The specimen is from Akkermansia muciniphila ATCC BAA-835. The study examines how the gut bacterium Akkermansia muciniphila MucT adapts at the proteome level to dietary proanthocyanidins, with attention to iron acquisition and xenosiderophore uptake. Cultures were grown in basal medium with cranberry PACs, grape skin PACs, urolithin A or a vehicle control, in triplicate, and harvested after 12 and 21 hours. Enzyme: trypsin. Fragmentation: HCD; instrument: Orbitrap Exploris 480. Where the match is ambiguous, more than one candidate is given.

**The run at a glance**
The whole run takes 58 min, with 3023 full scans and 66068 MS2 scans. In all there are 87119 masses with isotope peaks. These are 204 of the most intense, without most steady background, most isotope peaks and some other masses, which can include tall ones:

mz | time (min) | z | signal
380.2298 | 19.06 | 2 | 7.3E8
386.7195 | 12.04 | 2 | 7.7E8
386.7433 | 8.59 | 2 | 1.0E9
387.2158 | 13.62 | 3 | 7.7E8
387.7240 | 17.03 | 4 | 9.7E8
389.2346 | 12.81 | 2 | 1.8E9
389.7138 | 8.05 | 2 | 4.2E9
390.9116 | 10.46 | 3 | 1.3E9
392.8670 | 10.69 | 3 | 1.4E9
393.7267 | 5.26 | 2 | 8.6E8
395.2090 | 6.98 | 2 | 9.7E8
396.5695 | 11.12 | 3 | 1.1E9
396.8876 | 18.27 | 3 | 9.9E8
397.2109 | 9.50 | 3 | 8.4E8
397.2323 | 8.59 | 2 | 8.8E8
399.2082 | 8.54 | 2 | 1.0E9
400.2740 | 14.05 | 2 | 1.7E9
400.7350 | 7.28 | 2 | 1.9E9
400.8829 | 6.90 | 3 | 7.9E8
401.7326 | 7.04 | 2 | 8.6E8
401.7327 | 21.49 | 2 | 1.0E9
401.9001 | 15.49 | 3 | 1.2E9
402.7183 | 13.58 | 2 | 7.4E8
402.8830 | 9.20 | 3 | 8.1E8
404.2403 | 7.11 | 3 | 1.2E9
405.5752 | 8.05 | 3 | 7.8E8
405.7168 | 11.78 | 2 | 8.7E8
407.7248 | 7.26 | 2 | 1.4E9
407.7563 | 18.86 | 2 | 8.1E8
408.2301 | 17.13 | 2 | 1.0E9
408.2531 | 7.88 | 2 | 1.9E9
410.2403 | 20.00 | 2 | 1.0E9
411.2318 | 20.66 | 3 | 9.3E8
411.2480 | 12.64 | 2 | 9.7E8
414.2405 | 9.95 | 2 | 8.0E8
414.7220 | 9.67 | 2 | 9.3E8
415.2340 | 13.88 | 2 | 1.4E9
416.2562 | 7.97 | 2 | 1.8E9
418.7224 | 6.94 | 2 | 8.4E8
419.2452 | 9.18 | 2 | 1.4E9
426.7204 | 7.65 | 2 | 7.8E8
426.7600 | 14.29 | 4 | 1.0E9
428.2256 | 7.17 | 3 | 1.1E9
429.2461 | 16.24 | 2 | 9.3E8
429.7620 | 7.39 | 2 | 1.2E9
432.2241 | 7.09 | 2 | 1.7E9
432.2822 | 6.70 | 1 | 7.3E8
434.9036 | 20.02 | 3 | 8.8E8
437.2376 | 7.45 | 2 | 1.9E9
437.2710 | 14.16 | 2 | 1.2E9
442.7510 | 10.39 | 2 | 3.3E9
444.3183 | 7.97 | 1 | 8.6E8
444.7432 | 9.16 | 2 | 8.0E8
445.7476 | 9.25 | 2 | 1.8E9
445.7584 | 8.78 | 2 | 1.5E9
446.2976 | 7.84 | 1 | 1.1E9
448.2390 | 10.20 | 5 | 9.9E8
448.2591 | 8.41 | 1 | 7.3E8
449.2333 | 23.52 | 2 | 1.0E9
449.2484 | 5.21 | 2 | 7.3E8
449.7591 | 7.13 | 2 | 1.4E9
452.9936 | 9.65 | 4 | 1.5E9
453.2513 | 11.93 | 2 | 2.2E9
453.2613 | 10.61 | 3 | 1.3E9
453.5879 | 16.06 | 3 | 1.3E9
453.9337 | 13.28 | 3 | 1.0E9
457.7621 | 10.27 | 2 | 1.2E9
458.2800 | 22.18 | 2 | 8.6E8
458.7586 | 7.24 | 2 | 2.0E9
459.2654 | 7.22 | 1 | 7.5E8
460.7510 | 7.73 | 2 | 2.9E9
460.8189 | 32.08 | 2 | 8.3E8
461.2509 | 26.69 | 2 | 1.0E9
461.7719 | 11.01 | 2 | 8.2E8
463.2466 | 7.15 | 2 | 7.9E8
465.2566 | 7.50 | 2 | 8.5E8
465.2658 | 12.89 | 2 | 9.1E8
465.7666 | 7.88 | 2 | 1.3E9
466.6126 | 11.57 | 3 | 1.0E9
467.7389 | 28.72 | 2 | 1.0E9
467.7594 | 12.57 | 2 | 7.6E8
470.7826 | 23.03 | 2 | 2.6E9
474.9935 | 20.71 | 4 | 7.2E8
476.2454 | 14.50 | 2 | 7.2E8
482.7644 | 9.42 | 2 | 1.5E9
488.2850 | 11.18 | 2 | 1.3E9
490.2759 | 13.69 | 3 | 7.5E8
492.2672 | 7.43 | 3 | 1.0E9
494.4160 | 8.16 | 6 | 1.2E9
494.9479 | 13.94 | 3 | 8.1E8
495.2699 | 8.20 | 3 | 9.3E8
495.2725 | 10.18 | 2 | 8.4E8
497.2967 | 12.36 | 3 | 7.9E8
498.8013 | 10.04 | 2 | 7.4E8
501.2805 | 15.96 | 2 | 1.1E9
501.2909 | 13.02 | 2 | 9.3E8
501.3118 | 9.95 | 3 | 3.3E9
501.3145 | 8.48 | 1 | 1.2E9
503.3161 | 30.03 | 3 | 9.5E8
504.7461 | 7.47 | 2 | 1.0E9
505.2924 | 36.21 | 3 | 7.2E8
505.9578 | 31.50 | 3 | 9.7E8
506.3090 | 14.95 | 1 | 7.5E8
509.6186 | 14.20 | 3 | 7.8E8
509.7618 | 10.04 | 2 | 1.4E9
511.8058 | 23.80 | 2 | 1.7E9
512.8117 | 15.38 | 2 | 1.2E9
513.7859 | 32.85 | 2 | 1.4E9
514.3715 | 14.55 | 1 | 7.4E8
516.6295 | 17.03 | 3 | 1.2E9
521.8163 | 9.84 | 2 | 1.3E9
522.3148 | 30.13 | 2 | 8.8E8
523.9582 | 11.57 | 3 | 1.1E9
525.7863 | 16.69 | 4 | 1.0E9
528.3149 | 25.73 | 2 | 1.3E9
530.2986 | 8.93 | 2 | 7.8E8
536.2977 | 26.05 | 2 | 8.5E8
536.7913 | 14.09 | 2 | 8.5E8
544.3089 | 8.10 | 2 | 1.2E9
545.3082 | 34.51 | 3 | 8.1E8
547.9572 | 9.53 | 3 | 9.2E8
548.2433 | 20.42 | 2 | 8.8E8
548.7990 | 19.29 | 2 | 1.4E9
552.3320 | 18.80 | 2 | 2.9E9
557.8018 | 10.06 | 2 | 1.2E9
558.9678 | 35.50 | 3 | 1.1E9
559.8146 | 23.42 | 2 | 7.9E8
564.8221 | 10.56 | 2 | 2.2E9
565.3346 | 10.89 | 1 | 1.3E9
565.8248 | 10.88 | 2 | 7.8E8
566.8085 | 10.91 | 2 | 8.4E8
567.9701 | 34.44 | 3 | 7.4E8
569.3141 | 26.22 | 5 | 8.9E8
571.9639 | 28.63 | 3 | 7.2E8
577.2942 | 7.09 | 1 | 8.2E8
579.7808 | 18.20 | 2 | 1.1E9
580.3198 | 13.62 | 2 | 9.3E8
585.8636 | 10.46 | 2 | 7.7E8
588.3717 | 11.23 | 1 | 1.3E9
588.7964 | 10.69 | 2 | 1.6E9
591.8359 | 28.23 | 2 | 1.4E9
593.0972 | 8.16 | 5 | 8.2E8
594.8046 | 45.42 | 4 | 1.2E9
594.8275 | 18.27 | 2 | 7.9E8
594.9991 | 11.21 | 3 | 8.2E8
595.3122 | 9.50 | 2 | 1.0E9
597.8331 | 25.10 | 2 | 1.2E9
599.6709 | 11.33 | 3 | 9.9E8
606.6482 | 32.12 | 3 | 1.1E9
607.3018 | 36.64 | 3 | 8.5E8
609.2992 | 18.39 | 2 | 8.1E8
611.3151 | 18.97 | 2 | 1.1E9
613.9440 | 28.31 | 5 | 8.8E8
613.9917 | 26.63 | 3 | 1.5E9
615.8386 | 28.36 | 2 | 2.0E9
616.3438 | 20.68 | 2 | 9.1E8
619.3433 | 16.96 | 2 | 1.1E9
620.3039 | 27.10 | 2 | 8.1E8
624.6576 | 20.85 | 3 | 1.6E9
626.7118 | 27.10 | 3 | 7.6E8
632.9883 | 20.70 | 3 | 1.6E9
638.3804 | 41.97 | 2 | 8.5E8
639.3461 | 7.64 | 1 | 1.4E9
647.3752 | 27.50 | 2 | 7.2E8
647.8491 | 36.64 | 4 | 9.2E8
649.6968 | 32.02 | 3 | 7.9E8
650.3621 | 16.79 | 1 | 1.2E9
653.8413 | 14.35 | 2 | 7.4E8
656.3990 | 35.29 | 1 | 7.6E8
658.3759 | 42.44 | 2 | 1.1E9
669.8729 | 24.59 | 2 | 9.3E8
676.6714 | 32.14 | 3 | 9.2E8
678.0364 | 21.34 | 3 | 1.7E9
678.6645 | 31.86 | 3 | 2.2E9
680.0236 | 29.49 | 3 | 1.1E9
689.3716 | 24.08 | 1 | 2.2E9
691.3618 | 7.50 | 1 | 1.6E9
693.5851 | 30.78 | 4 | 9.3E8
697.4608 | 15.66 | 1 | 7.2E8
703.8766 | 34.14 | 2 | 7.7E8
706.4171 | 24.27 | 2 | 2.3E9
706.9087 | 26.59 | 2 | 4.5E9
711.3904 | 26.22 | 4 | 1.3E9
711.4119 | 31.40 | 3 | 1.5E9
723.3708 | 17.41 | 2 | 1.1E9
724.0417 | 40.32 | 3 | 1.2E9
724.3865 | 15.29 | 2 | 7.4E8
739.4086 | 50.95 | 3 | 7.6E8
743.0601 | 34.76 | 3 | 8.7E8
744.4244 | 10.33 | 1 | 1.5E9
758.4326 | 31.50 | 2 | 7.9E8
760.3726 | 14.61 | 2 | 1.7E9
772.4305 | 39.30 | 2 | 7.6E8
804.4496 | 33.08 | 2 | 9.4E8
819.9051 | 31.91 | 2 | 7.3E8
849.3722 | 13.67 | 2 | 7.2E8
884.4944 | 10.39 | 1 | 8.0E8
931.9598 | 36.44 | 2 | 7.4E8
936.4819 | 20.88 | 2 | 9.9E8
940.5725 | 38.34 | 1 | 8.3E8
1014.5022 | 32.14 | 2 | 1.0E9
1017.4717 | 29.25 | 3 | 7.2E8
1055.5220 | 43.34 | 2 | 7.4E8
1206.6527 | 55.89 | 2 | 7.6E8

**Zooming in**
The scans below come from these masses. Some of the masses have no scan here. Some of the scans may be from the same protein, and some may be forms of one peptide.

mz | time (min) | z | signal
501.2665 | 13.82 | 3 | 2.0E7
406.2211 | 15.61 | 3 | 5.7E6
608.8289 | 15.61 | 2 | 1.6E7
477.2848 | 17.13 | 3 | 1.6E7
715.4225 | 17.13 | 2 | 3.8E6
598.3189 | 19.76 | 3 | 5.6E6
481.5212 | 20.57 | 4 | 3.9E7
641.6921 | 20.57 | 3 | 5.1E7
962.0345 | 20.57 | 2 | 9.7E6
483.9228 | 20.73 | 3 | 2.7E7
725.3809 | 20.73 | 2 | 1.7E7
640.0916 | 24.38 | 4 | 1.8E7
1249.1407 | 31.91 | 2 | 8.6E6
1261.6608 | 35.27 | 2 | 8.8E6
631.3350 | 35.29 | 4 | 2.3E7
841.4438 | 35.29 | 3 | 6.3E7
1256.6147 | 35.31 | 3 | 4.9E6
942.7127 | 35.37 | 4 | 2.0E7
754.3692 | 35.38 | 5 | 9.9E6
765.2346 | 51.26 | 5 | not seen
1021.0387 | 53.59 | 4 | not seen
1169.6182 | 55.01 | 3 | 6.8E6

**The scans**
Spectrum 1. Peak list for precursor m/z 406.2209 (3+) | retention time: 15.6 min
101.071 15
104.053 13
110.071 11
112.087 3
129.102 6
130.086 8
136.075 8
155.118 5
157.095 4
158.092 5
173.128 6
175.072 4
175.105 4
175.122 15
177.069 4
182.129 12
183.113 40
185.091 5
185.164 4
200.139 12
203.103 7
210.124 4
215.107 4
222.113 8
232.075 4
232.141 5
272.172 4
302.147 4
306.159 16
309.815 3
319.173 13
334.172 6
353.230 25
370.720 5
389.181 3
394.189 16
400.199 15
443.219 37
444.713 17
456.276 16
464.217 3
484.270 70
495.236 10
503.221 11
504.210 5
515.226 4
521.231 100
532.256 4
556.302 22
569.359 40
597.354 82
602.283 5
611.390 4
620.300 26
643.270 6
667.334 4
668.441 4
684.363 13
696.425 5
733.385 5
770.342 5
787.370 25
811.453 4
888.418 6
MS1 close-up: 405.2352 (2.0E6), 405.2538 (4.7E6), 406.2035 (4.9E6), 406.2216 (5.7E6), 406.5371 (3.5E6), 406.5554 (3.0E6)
Matched peaks: 232.141 [y2], 319.173 [y3], 521.231 [y5], 620.300 [y6], 733.385 [y7], 353.230 [b3], 484.270 [b4], 597.354 [b5], 696.425 [b6], 811.453 [b7], 158.092 [y1-NH3], 302.147 [y3-NH3], 389.181 [y4-NH3], 503.221 [y5-H2O], 504.210 [y5-NH3], 456.276 [a4], 569.359 [a5], 175.072 [internal-SS], 104.053 [imm(M)], 112.087 [imm(R-NH3)]
Likeliest peptide: RPVMLVDSSGR
Estimated probability: 0.99
Source protein: PDZ/DHR/GLGF domain protein (Amuc_0175, B2ULX5)
Likely co-fragmented peptide: QVTTCQLHMR, charge 3, m/z 406.20; its peaks: 306.159 [y2], 443.219 [y3], 556.302 [y4], 684.363 [y5], 787.370 [y6], 888.418 [y7]

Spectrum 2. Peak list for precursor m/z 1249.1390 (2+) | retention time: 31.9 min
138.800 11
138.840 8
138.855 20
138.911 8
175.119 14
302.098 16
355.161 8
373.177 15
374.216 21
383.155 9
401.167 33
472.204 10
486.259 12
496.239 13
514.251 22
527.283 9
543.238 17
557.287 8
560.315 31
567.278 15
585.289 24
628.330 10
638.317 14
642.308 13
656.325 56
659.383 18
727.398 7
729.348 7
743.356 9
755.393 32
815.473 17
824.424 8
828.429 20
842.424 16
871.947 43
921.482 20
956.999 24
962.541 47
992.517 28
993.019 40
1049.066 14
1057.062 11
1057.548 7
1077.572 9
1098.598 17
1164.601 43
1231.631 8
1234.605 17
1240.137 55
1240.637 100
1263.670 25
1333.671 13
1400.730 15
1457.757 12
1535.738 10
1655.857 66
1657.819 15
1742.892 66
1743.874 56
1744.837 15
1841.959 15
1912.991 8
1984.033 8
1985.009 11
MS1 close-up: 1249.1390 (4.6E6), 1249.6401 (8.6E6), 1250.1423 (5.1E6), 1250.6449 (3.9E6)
Matched peaks: 175.119 [y1], 374.216 [y3], 560.315 [y5], 659.383 [y6], 815.473 [y8], 962.541 [y9], 1077.572 [y10], 1164.601 [y11], 1263.670 [y12], 1400.730 [y13], 1457.757 [y14], 1655.857 [y16], 828.429 [y16^2+], 1742.892 [y17], 871.947 [y17^2+], 1841.959 [y18], 921.482 [y18^2+], 1912.991 [y19], 956.999 [y19^2+], 1984.033 [y20], 992.517 [y20^2+], 1049.066 [y21^2+], 1098.598 [y22^2+], 302.098 [b3], 401.167 [b4], 514.251 [b5], 585.289 [b6], 656.325 [b7], 755.393 [b8], 842.424 [b9], 1234.605 [b13], 1333.671 [b14], 1535.738 [b16], 383.155 [b4-H2O], 496.239 [b5-H2O], 567.278 [b6-H2O], 638.317 [b7-H2O], 824.424 [b9-H2O], 486.259 [a5], 628.330 [a7], 727.398 [a8], 1240.137 [precursor-H2O^2+], 1240.637 [precursor-NH3^2+], 993.019 [y20^2+ M+1]
Likeliest peptide: EGDVIAAVSPTGHVSDFGVVSVAQR
Estimated probability: 0.99
Source protein: PDZ/DHR/GLGF domain protein (Amuc_0175, B2ULX5)

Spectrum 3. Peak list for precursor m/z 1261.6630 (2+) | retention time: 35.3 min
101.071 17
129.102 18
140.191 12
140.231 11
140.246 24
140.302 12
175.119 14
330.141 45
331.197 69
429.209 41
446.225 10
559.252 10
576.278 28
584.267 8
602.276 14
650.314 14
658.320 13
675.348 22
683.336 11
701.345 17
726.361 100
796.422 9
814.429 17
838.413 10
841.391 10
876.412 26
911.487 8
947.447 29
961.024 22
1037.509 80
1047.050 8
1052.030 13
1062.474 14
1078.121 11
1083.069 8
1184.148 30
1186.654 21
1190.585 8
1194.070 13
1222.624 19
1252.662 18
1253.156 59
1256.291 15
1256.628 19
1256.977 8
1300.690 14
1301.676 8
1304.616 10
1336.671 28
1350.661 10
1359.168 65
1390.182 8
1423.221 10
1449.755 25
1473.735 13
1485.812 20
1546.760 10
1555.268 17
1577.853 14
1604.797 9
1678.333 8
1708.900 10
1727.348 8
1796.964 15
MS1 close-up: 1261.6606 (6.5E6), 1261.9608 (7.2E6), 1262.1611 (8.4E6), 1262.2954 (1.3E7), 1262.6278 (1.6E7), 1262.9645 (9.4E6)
Matched peaks: 175.119 [y1], 726.361 [y6], 841.391 [y7], 1037.509 [y9], 1222.624 [y11], 1336.671 [y12], 1449.755 [y13], 1577.853 [y14], 1708.900 [y15], 911.487 [y16^2+], 961.024 [y17^2+], 1047.050 [y19^2+], 602.276 [b7], 701.345 [b8], 814.429 [b9], 1186.654 [b12], 1300.690 [b13], 1485.812 [b15], 1796.964 [b18], 584.267 [b7-H2O], 683.336 [b8-H2O], 796.422 [b9-H2O], 1252.662 [precursor-H2O^2+], 1253.156 [precursor-NH3^2+]
Likeliest peptide: SGLTAGDVLMKLNGKPVDGMYSIR
Estimated probability: 0.99
Source protein: PDZ/DHR/GLGF domain protein (Amuc_0175, B2ULX5)
Likely co-fragmented peptide: SNQVFVYTKPGMDITPTVMKELNKDAPEGFDPSK, charge 3, m/z 1261.96; its peaks: 330.141 [b3], 331.197 [y3], 429.209 [b4], 446.225 [y4], 576.278 [b5], 650.314 [y6], 675.348 [b6], 838.413 [b7], 876.412 [y8], 947.447 [y9], 1062.474 [y10], 1304.616 [y12]

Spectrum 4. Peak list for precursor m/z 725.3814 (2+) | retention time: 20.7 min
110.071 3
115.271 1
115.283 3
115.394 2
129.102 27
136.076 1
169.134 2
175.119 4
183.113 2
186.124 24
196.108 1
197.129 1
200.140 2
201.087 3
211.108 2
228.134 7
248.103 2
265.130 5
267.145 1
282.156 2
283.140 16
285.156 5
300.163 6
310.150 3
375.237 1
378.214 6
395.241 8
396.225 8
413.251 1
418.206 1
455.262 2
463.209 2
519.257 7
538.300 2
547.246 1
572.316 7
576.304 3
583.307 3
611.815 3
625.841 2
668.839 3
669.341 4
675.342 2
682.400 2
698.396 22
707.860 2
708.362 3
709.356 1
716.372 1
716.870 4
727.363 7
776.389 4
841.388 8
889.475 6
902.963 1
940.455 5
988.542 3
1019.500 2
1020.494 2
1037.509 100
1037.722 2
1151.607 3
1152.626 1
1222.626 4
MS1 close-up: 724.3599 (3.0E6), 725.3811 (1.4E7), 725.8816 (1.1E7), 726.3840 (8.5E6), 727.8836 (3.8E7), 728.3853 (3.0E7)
Compared with scan 3, this peptide measures about 1072.56 Da lighter. Recurring here: that scan's y1, y7, y9 and y11. Moved by the same mass: that scan's b15 to 413.251 (b4 here).
Matched peaks: 175.119 [y1], 375.237 [y3], 538.300 [y4], 669.341 [y5], 841.388 [y7], 940.455 [y8], 1037.509 [y9], 519.257 [y9^2+], 583.307 [y10^2+], 1222.626 [y11], 611.815 [y11^2+], 668.839 [y12^2+], 228.134 [b2], 285.156 [b3], 413.251 [b4], 1019.500 [y9-H2O], 211.108 [b2-NH3], 267.145 [b3-H2O], 395.241 [b4-H2O], 396.225 [b4-NH3], 200.140 [a2], 716.372 [precursor-H2O^2+], 716.870 [precursor-NH3^2+], 169.134 [internal-PV-CO], 186.124 [internal-GK], 197.129 [internal-PV], 136.076 [imm(Y)]
Likeliest peptide: LNGKPVDGMYSIR
Estimated probability: 0.99
Source protein: PDZ/DHR/GLGF domain protein (Amuc_0175, B2ULX5)

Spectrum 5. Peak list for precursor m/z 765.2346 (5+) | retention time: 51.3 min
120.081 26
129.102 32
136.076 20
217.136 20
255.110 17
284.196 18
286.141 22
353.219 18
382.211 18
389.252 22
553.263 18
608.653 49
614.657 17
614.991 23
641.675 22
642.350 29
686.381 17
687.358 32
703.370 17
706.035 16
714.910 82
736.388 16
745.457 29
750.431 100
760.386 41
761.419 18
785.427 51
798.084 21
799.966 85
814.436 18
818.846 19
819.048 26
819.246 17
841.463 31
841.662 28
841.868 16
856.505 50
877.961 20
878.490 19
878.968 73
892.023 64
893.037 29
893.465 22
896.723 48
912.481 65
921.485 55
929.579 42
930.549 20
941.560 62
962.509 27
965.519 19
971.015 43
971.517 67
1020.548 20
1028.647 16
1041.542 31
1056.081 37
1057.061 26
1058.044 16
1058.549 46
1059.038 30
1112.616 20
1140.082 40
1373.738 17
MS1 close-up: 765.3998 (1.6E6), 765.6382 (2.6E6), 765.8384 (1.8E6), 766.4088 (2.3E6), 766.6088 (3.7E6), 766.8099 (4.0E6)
Matched peaks: 389.252 [y4], 745.457 [y8], 929.579 [y10], 1028.647 [y11], 714.910 [y15^2+], 750.431 [y16^2+], 799.966 [y17^2+], 856.505 [y18^2+], 892.023 [y19^2+], 941.560 [y20^2+], 1373.738 [b11], 687.358 [b11^2+], 785.427 [b13^2+], 877.961 [b15^2+], 921.485 [b16^2+], 614.657 [b16^3+], 971.015 [b17^2+], 1020.548 [b18^2+], 1056.081 [b19^2+], 1112.616 [b20^2+], 129.102 [y1-H2O], 912.481 [b16-H2O^2+], 962.509 [b17-NH3^2+], 284.196 [internal-VAL], 353.219 [internal-VPVG], 382.211 [internal-PVGQ], 120.081 [imm(F)], 614.991 [b16^3+ M+1], 971.517 [b17^2+ M+1]
Likeliest peptide: EIFREWDKVAVPVGQSVVALVAGNTQVALGTVVGKGK
Estimated probability: 0.90
Source protein: PDZ/DHR/GLGF domain protein (Amuc_0175, B2ULX5)

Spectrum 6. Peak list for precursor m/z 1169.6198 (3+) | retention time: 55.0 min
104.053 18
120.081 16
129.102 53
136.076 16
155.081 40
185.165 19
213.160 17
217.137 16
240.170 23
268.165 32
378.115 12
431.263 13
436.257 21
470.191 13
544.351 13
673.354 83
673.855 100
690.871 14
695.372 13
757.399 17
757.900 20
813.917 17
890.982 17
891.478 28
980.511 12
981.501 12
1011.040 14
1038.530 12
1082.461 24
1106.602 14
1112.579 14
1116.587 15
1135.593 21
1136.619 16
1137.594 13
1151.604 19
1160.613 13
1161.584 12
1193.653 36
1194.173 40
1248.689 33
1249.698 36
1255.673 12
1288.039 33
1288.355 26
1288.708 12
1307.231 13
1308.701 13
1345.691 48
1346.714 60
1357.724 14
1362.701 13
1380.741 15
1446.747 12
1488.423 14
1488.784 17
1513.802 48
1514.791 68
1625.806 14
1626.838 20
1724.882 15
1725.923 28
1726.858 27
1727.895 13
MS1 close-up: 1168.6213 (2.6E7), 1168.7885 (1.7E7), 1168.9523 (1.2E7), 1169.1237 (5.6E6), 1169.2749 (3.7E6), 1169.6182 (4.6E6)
Matched peaks: 695.372 [y6], 1038.530 [y9], 1151.604 [y10], 1345.691 [y12], 673.354 [y12^2+], 1513.802 [y14], 757.399 [y14^2+], 890.982 [y17^2+], 213.160 [b2], 431.263 [b4], 544.351 [b5], 1248.689 [b11], 1625.806 [b14], 1724.882 [b15], 129.102 [y1-H2O], 185.165 [a2], 268.165 [internal-PGL], 378.115 [internal-MMD], 436.257 [internal-PGLPA], 104.053 [imm(M)], 120.081 [imm(F)], 136.076 [imm(Y)], 673.855 [y12^2+ M+1], 757.900 [y14^2+ M+1], 891.478 [y17^2+ M+1], 1249.698 [b11 M+1]
Likeliest peptide: VLFALPEHDLLMMDVPGLPAPPIDLDSYVQAK with an M+2 precursor
Estimated probability: 0.90
Source protein: PDZ/DHR/GLGF domain protein (Amuc_0175, B2ULX5)

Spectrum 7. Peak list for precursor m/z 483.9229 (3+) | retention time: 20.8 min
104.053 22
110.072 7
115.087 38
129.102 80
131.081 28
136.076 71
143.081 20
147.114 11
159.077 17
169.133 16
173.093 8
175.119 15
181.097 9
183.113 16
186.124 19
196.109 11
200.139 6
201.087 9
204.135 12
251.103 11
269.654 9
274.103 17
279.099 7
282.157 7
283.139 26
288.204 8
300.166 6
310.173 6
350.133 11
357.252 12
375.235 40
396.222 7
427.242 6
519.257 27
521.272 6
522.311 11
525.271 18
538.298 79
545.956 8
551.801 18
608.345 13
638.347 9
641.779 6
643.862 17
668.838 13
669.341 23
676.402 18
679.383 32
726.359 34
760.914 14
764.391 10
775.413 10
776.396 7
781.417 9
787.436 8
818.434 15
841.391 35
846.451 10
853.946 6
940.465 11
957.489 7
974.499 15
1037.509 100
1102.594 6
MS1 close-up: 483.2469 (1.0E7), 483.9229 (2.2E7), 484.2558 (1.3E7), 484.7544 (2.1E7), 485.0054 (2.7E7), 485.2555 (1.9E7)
Same neutral mass as scan 4, at another charge and at about the same time. The peaks in common include scan 4's y3, y4, y5, y7, y8, y9, y9^2+ and y12^2+.
Matched peaks: 175.119 [y1], 288.204 [y2], 375.235 [y3], 538.298 [y4], 269.654 [y4^2+], 669.341 [y5], 726.359 [y6], 841.391 [y7], 940.465 [y8], 1037.509 [y9], 519.257 [y9^2+], 668.838 [y12^2+], 781.417 [b8], 521.272 [y4-NH3], 396.222 [b4-NH3], 764.391 [b8-NH3], 200.139 [a2], 186.124 [internal-GK], 251.103 [internal-YS], 300.166 [internal-NGK], 104.053 [imm(M)], 136.076 [imm(Y)]
Likeliest peptide: LNGKPVDGMYSIR
Estimated probability: 0.99
Source protein: PDZ/DHR/GLGF domain protein (Amuc_0175, B2ULX5)
Likely co-fragmented peptide: AASADYAALKQAHISQYK, charge 4, m/z 484.75; its peaks: 143.081 [b2], 147.114 [y1], 638.347 [y5], 775.413 [y6], 846.451 [y7], 1102.594 [y9]

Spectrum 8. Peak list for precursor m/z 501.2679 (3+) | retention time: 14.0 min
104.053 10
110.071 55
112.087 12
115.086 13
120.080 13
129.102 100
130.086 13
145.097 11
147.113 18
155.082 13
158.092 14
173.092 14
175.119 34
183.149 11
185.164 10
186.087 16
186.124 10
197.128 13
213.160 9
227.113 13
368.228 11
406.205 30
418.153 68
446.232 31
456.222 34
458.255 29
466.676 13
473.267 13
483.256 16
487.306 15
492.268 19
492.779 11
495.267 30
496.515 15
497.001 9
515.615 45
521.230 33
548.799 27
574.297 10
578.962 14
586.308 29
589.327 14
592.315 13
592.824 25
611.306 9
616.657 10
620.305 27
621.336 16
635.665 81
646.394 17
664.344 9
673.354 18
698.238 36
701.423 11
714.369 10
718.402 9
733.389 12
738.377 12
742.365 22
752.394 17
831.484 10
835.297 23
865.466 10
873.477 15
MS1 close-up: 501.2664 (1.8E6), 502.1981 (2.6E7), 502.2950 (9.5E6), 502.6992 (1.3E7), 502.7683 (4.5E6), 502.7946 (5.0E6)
Compared with scan 1, this peptide measures about 285.14 Da heavier. Recurring here: scan 1's y5, y6 and y7.
Matched peaks: 175.119 [y1], 406.205 [y4], 521.230 [y5], 620.305 [y6], 733.389 [y7], 458.255 [y12^3+], 548.799 [b9^2+], 592.315 [b10^2+], 664.344 [b12^2+], 158.092 [y1-NH3], 752.394 [b6-NH3], 865.466 [b7-NH3], 495.267 [precursor-H2O^3+], 104.053 [imm(M)], 112.087 [imm(R-NH3)]
Likeliest peptide: ERRPVMLVDSSGR
Estimated probability: 0.99
Source protein: PDZ/DHR/GLGF domain protein (Amuc_0175, B2ULX5)

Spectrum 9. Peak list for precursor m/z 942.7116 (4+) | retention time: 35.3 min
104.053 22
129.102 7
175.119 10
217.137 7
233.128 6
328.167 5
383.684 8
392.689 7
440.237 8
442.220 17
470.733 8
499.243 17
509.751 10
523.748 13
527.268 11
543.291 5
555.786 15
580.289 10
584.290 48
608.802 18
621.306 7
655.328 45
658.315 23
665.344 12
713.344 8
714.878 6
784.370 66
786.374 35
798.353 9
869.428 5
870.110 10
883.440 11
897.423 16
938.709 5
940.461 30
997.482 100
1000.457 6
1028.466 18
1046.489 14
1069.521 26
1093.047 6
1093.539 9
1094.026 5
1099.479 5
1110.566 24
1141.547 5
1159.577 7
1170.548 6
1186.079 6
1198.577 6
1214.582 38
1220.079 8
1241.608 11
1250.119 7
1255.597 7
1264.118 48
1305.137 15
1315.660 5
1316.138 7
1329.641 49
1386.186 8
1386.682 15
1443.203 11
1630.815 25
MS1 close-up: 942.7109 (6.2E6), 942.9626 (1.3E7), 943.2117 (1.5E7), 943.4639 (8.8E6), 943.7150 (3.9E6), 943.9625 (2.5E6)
Matched peaks: 175.119 [y1], 440.237 [y4], 527.268 [y5], 584.290 [y6], 655.328 [y7], 328.167 [y7^2+], 784.370 [y8], 392.689 [y8^2+], 940.461 [y10], 470.733 [y10^2+], 997.482 [y11], 499.243 [y11^2+], 1110.566 [y12], 555.786 [y12^2+], 1241.608 [y13], 621.306 [y13^2+], 1069.521 [y21^2+], 713.344 [y21^3+], 1170.548 [y23^2+], 1220.079 [y24^2+], 1305.137 [y26^2+], 543.291 [b5], 658.315 [b6], 786.374 [b7], 442.220 [b8^2+], 1046.489 [b9], 523.748 [b9^2+], 1159.577 [b10], 580.289 [b10^2+], 608.802 [b11^2+], 665.344 [b12^2+], 714.878 [b13^2+], 1630.815 [b15], 1093.047 [b19^2+], 1186.079 [b21^2+], 1214.582 [b22^2+], 1264.118 [b23^2+], 1329.641 [b24^2+], 1386.186 [b25^2+], 1443.203 [b27^2+], 1198.577 [b35^3+], 383.684 [y8-H2O^2+], 1093.539 [y12-NH3], 1255.597 [b23-NH3^2+], 104.053 [imm(M)], 1386.682 [b25^2+ M+1]
Likeliest peptide: SLRADDQPYLGIVSDPRWDGEGVMIGGVEAGSGAHR
Estimated probability: 0.99
Source protein: PDZ/DHR/GLGF domain protein (Amuc_0175, B2ULX5)

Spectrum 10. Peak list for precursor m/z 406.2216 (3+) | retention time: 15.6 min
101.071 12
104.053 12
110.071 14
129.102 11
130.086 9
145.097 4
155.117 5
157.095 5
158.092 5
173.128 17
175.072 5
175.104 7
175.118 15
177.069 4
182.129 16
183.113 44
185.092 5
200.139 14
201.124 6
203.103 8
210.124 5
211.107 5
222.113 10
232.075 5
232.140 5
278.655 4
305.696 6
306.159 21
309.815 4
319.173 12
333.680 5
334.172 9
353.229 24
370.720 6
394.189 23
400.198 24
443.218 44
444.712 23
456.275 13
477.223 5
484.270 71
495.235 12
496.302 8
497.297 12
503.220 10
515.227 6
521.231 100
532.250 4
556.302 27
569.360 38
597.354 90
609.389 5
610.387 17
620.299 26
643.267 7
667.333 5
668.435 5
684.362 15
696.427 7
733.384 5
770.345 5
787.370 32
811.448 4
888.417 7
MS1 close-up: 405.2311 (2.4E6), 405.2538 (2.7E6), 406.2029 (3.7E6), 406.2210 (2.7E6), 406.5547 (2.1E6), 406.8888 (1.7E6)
Same precursor as scan 1 and at about the same time. Shared peaks include scan 1's b5, b6, b7, y2, y3, y5, y6 and y7.
Matched peaks: 175.118 [y1], 232.140 [y2], 319.173 [y3], 521.231 [y5], 620.299 [y6], 733.384 [y7], 353.229 [b3], 484.270 [b4], 597.354 [b5], 696.427 [b6], 811.448 [b7], 158.092 [y1-NH3], 503.220 [y5-H2O], 456.275 [a4], 569.360 [a5], 104.053 [imm(M)]
Likeliest peptide: RPVMLVDSSGR
Estimated probability: 0.99
Source protein: PDZ/DHR/GLGF domain protein (Amuc_0175, B2ULX5)
Likely co-fragmented peptide: QVTTCQLHMR, charge 3, m/z 406.20; its peaks: 306.159 [y2], 443.218 [y3], 556.302 [y4], 684.362 [y5], 787.370 [y6], 888.417 [y7]

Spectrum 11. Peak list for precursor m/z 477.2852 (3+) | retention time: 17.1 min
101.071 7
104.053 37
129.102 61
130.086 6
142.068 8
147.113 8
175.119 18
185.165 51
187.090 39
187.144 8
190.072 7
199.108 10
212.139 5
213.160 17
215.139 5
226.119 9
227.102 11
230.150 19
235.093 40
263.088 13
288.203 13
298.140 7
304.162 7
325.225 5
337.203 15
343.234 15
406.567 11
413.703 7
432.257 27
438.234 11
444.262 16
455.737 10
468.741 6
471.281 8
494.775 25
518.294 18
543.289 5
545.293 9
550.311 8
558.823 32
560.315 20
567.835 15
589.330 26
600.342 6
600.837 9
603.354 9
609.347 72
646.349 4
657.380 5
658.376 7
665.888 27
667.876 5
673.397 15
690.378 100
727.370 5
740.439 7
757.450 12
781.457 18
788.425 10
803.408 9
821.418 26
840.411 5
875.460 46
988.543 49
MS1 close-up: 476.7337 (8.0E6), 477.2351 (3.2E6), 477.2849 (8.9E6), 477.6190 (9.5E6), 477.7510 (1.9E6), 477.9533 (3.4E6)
Matched peaks: 175.119 [y1], 304.162 [y2], 432.257 [y3], 560.315 [y4], 673.397 [y5], 337.203 [y5^2+], 788.425 [y6], 875.460 [y7], 438.234 [y7^2+], 988.543 [y8], 494.775 [y8^2+], 558.823 [y9^2+], 609.347 [y10^2+], 406.567 [y10^3+], 665.888 [y11^2+], 444.262 [y11^3+], 213.160 [b2], 757.450 [b7], 543.289 [y4-NH3], 550.311 [y9-NH3^2+], 600.342 [y10-H2O^2+], 600.837 [y10-NH3^2+], 657.380 [y11-NH3^2+], 185.165 [a2], 471.281 [precursor-H2O^3+], 187.144 [internal-LT-CO], 212.139 [internal-TK-H2O], 215.139 [internal-LT], 230.150 [internal-TK], 325.225 [internal-LTK-H2O], 343.234 [internal-LTK], 101.071 [imm(Q)]
Likeliest peptide: VLTKLSDLQKER
Estimated probability: 0.99
Source protein: PDZ/DHR/GLGF domain protein (Amuc_0175, B2ULX5)
Likely co-fragmented peptide: MMTATEIR, charge 2, m/z 476.73; its peaks: 263.088 [b2], 288.203 [y2], 518.294 [y4], 589.330 [y5], 690.378 [y6], 821.418 [y7]

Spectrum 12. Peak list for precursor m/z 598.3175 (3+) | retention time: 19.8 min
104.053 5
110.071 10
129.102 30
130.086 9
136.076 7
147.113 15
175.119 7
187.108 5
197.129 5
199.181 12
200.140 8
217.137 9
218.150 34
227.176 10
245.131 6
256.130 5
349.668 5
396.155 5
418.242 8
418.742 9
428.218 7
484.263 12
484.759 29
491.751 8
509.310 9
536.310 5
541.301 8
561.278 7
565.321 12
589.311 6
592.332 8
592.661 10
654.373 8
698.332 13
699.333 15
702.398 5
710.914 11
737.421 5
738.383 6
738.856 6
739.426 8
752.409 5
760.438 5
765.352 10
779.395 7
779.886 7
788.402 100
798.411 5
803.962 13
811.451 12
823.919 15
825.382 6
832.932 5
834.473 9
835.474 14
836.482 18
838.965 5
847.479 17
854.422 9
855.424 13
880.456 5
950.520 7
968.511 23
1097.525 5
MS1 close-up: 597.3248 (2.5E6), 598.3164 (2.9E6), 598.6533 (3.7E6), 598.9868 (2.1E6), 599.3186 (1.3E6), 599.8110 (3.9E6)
Matched peaks: 147.113 [y1], 218.150 [y2], 491.751 [y9^2+], 1097.525 [y10], 811.451 [b7], 788.402 [b14^2+], 823.919 [b15^2+], 129.102 [y1-H2O], 130.086 [y1-NH3], 200.140 [y2-H2O], 779.395 [b14-H2O^2+], 779.886 [b14-NH3^2+], 104.053 [imm(M)], 136.076 [imm(Y)]
Likeliest peptide: RPVMLVDSSGRVYDAK
Estimated probability: 0.90
Source protein: PDZ/DHR/GLGF domain protein (Amuc_0175, B2ULX5)

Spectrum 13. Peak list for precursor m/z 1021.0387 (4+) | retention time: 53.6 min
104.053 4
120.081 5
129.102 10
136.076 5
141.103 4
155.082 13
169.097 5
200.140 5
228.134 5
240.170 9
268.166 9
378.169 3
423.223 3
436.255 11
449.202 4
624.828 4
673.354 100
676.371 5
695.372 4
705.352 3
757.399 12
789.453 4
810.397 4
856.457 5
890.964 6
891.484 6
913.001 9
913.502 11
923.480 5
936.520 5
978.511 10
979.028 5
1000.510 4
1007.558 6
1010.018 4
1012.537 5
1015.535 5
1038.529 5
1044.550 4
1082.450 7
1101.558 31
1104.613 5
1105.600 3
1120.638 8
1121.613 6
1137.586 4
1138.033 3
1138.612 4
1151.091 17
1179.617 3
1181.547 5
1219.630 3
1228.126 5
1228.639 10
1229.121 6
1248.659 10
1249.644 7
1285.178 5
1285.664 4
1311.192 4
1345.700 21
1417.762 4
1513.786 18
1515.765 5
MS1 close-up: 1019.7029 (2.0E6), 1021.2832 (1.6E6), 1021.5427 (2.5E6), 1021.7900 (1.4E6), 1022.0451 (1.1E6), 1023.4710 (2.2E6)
Matched peaks: 695.372 [y6], 810.397 [y7], 923.480 [y8], 1038.529 [y9], 1248.659 [y11], 624.828 [y11^2+], 1345.700 [y12], 673.354 [y12^2+], 1513.786 [y14], 757.399 [y14^2+], 890.964 [y17^2+], 378.169 [b3], 449.202 [b4], 676.371 [b6], 789.453 [b7], 936.520 [b8], 1007.558 [b9], 1120.638 [b10], 856.457 [b15^2+], 913.001 [b16^2+], 978.511 [b17^2+], 1101.558 [b19^2+], 1151.091 [b20^2+], 1228.126 [b22^2+], 129.102 [y1-H2O], 200.140 [y2-H2O], 1219.630 [b22-NH3^2+], 141.103 [internal-PA-CO], 155.082 [internal-PG], 169.097 [internal-PA], 228.134 [internal-VQ], 268.166 [internal-PGL], 423.223 [internal-PPID], 436.255 [internal-PGLPA], 705.352 [internal-PEHDLL], 104.053 [imm(M)], 120.081 [imm(F)], 136.076 [imm(Y)], 913.502 [b16^2+ M+1]
Likeliest peptide: VYDAKVLFALPEHDLLMMDVPGLPAPPIDLDSYVQAK
Estimated probability: 0.99
Source protein: PDZ/DHR/GLGF domain protein (Amuc_0175, B2ULX5)

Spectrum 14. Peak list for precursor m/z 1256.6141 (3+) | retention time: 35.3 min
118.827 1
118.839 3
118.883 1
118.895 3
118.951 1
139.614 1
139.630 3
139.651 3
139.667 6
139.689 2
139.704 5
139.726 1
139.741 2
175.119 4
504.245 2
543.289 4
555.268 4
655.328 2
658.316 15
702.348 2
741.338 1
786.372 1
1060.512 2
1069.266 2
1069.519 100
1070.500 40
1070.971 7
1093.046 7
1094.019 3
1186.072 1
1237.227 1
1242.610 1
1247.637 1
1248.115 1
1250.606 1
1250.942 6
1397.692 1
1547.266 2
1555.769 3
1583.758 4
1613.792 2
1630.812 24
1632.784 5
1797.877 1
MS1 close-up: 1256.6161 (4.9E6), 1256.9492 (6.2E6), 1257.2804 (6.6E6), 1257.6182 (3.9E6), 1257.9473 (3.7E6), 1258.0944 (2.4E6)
The same neutral mass as scan 9, in a different charge state and at about the same time. The peaks in common include scan 9's b6, b7, b15, b19^2+, b21^2+, y1, y7 and y21^2+.
Matched peaks: 175.119 [y1], 655.328 [y7], 1397.692 [y15], 1583.758 [y17], 1069.519 [y21^2+], 1555.769 [y30^2+], 543.289 [b5], 658.316 [b6], 786.372 [b7], 1630.812 [b15], 1093.046 [b19^2+], 1186.072 [b21^2+], 1060.512 [y21-H2O^2+], 1547.266 [y30-NH3^2+], 1613.792 [b15-NH3], 1250.606 [precursor-H2O^3+], 1250.942 [precursor-NH3^3+], 555.268 [internal-DPRW]
Likeliest peptide: SLRADDQPYLGIVSDPRWDGEGVMIGGVEAGSGAHR
Estimated probability: 0.60
Alternatives: something unlisted (prob. 0.40)
Source protein: PDZ/DHR/GLGF domain protein (Amuc_0175, B2ULX5), if the peptide is right

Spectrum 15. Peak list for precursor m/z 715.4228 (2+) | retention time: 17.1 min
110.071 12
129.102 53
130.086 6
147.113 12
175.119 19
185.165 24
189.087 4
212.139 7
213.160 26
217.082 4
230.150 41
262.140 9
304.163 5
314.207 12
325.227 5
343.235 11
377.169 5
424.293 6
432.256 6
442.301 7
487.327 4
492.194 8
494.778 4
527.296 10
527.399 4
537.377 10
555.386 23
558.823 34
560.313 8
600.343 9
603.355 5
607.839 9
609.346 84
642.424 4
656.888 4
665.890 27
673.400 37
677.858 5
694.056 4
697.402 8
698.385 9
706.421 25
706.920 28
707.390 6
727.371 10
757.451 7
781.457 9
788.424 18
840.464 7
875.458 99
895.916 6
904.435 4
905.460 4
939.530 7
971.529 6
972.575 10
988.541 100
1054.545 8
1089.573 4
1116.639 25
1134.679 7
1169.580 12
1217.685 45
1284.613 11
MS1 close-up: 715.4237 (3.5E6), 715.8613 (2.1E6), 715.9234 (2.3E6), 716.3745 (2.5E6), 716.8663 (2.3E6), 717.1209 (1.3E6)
The same neutral mass as scan 11, at another charge and at about the same time. The peaks in common include scan 11's y5, y6, y7, y8, y8^2+, y9^2+, y10^2+ and y11^2+.
Matched peaks: 175.119 [y1], 304.163 [y2], 432.256 [y3], 560.313 [y4], 673.400 [y5], 788.424 [y6], 875.458 [y7], 988.541 [y8], 494.778 [y8^2+], 1116.639 [y9], 558.823 [y9^2+], 1217.685 [y10], 609.346 [y10^2+], 665.890 [y11^2+], 213.160 [b2], 314.207 [b3], 442.301 [b4], 555.386 [b5], 642.424 [b6], 757.451 [b7], 600.343 [y10-H2O^2+], 656.888 [y11-H2O^2+], 424.293 [b4-H2O], 537.377 [b5-H2O], 185.165 [a2], 706.421 [precursor-H2O^2+], 212.139 [internal-TK-H2O], 230.150 [internal-TK], 343.235 [internal-LTK], 706.920 [precursor-H2O^2+ M+1]
Likeliest peptide: VLTKLSDLQKER
Estimated probability: 0.99
Source protein: PDZ/DHR/GLGF domain protein (Amuc_0175, B2ULX5)
Likely co-fragmented peptide: GRVVDAEIVDDDK, charge 2, m/z 715.86; its peaks: 147.113 [y1], 262.140 [y2], 377.169 [y3], 492.194 [y4], 527.296 [b5], 727.371 [b7], 939.530 [b9], 1169.580 [b11], 1284.613 [b12]

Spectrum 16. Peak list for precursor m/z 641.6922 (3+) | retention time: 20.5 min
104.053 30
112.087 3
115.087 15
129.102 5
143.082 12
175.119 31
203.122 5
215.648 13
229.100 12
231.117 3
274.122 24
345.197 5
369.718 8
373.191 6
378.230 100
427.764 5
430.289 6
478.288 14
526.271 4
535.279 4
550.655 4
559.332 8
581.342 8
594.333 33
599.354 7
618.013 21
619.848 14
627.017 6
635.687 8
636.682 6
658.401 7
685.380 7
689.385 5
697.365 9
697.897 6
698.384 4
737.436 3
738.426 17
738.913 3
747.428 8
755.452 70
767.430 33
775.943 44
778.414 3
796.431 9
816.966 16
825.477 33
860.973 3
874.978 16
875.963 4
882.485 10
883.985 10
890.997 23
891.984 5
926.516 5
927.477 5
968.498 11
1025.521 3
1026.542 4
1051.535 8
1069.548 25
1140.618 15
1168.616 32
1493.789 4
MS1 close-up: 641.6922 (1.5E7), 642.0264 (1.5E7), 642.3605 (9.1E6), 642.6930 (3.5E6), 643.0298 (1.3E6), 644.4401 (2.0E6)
Matched peaks: 175.119 [y1], 430.289 [y3], 215.648 [y3^2+], 559.332 [y4], 658.401 [y5], 755.452 [y6], 378.230 [y6^2+], 427.764 [y7^2+], 478.288 [y8^2+], 619.848 [y11^2+], 697.897 [y12^2+], 747.428 [y13^2+], 775.943 [y14^2+], 825.477 [y15^2+], 550.655 [y15^3+], 890.997 [y16^2+], 594.333 [y16^3+], 926.516 [y17^2+], 618.013 [y17^3+], 143.082 [b2], 274.122 [b3], 373.191 [b4], 685.380 [b7], 968.498 [b10], 1069.548 [b11], 535.279 [b11^2+], 1168.616 [b12], 1493.789 [b15], 874.978 [b17^2+], 737.436 [y6-H2O], 738.426 [y6-NH3], 369.718 [y6-NH3^2+], 689.385 [y12-NH3^2+], 738.913 [y13-NH3^2+], 767.430 [y14-NH3^2+], 816.966 [y15-NH3^2+], 882.485 [y16-NH3^2+], 1051.535 [b11-H2O], 526.271 [b11-H2O^2+], 115.087 [a2], 345.197 [a4], 1140.618 [a12], 635.687 [precursor-H2O^3+], 203.122 [internal-MV-CO], 231.117 [internal-MV], 581.342 [internal-PVEVR], 104.053 [imm(M)], 112.087 [imm(R-NH3)]
Likeliest peptide: AAMVGVRPGETVPVEVRR
Estimated probability: 0.99
Source protein: PDZ/DHR/GLGF domain protein (Amuc_0175, B2ULX5)

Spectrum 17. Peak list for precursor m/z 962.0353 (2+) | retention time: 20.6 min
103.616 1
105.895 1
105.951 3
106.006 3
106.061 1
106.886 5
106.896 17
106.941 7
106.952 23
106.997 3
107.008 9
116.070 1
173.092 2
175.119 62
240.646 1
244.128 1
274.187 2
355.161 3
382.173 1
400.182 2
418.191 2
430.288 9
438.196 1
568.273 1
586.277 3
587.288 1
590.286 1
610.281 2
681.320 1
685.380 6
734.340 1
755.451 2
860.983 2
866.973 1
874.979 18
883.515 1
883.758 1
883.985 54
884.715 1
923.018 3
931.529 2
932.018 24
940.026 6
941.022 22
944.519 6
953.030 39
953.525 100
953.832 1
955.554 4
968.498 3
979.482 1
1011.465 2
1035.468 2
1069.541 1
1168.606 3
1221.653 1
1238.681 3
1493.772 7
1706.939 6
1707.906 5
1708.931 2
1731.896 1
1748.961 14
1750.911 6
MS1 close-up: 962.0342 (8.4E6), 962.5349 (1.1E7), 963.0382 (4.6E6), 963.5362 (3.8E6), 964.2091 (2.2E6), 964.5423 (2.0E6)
The same neutral mass as scan 16, in a different charge state and at about the same time. Shared peaks include that scan's b10, b11, b12, b15, b17^2+, y1, y3 and y6.
Matched peaks: 175.119 [y1], 430.288 [y3], 755.451 [y6], 955.554 [y8], 1238.681 [y11], 685.380 [b7], 968.498 [b10], 1069.541 [b11], 1168.606 [b12], 1493.772 [b15], 1748.961 [b17], 874.979 [b17^2+], 1221.653 [y11-NH3], 953.030 [precursor-H2O^2+], 953.525 [precursor-NH3^2+]
Likeliest peptide: AAMVGVRPGETVPVEVRR
Estimated probability: 0.90
Source protein: PDZ/DHR/GLGF domain protein (Amuc_0175, B2ULX5)

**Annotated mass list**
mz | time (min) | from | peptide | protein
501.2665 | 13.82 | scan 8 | ERRPVMLVDSSGR | PDZ/DHR/GLGF domain protein (B2ULX5)
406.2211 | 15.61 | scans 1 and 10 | RPVMLVDSSGR | PDZ/DHR/GLGF domain protein (B2ULX5)
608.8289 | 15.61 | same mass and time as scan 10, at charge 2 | RPVMLVDSSGR | PDZ/DHR/GLGF domain protein (B2ULX5)
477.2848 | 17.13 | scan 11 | VLTKLSDLQKER | PDZ/DHR/GLGF domain protein (B2ULX5)
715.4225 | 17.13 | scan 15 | VLTKLSDLQKER | PDZ/DHR/GLGF domain protein (B2ULX5)
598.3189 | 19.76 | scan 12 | RPVMLVDSSGRVYDAK | PDZ/DHR/GLGF domain protein (B2ULX5)
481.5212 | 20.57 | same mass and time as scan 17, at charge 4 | AAMVGVRPGETVPVEVRR | PDZ/DHR/GLGF domain protein (B2ULX5)
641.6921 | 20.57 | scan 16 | AAMVGVRPGETVPVEVRR | PDZ/DHR/GLGF domain protein (B2ULX5)
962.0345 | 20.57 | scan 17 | AAMVGVRPGETVPVEVRR | PDZ/DHR/GLGF domain protein (B2ULX5)
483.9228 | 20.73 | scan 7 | LNGKPVDGMYSIR | PDZ/DHR/GLGF domain protein (B2ULX5)
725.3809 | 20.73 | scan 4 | LNGKPVDGMYSIR | PDZ/DHR/GLGF domain protein (B2ULX5)
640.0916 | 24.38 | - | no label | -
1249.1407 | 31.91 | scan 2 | EGDVIAAVSPTGHVSDFGVVSVAQR | PDZ/DHR/GLGF domain protein (B2ULX5)
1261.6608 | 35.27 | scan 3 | SGLTAGDVLMKLNGKPVDGMYSIR | PDZ/DHR/GLGF domain protein (B2ULX5)
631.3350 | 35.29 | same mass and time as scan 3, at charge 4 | SGLTAGDVLMKLNGKPVDGMYSIR | PDZ/DHR/GLGF domain protein (B2ULX5)
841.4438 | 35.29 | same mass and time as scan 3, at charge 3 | SGLTAGDVLMKLNGKPVDGMYSIR | PDZ/DHR/GLGF domain protein (B2ULX5)
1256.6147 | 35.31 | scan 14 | SLRADDQPYLGIVSDPRWDGEGVMIGGVEAGSGAHR (uncertain) | PDZ/DHR/GLGF domain protein (B2ULX5), if the peptide is right
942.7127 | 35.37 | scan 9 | SLRADDQPYLGIVSDPRWDGEGVMIGGVEAGSGAHR | PDZ/DHR/GLGF domain protein (B2ULX5)
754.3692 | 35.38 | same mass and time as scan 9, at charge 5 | SLRADDQPYLGIVSDPRWDGEGVMIGGVEAGSGAHR | PDZ/DHR/GLGF domain protein (B2ULX5)
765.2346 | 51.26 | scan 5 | EIFREWDKVAVPVGQSVVALVAGNTQVALGTVVGKGK | PDZ/DHR/GLGF domain protein (B2ULX5)
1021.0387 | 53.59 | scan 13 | VYDAKVLFALPEHDLLMMDVPGLPAPPIDLDSYVQAK | PDZ/DHR/GLGF domain protein (B2ULX5)
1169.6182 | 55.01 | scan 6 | VLFALPEHDLLMMDVPGLPAPPIDLDSYVQAK with an M+2 precursor | PDZ/DHR/GLGF domain protein (B2ULX5)

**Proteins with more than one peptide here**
- Scans 1, 2, 3, 4, 5, 6, 7, 8, 9, 10, 11, 12, 13, 15, 16 and 17: 12 peptides of PDZ/DHR/GLGF domain protein (Amuc_0175, B2ULX5). These scans cover residues 44-243 of its 390 residues. Scan 14 may belong here too.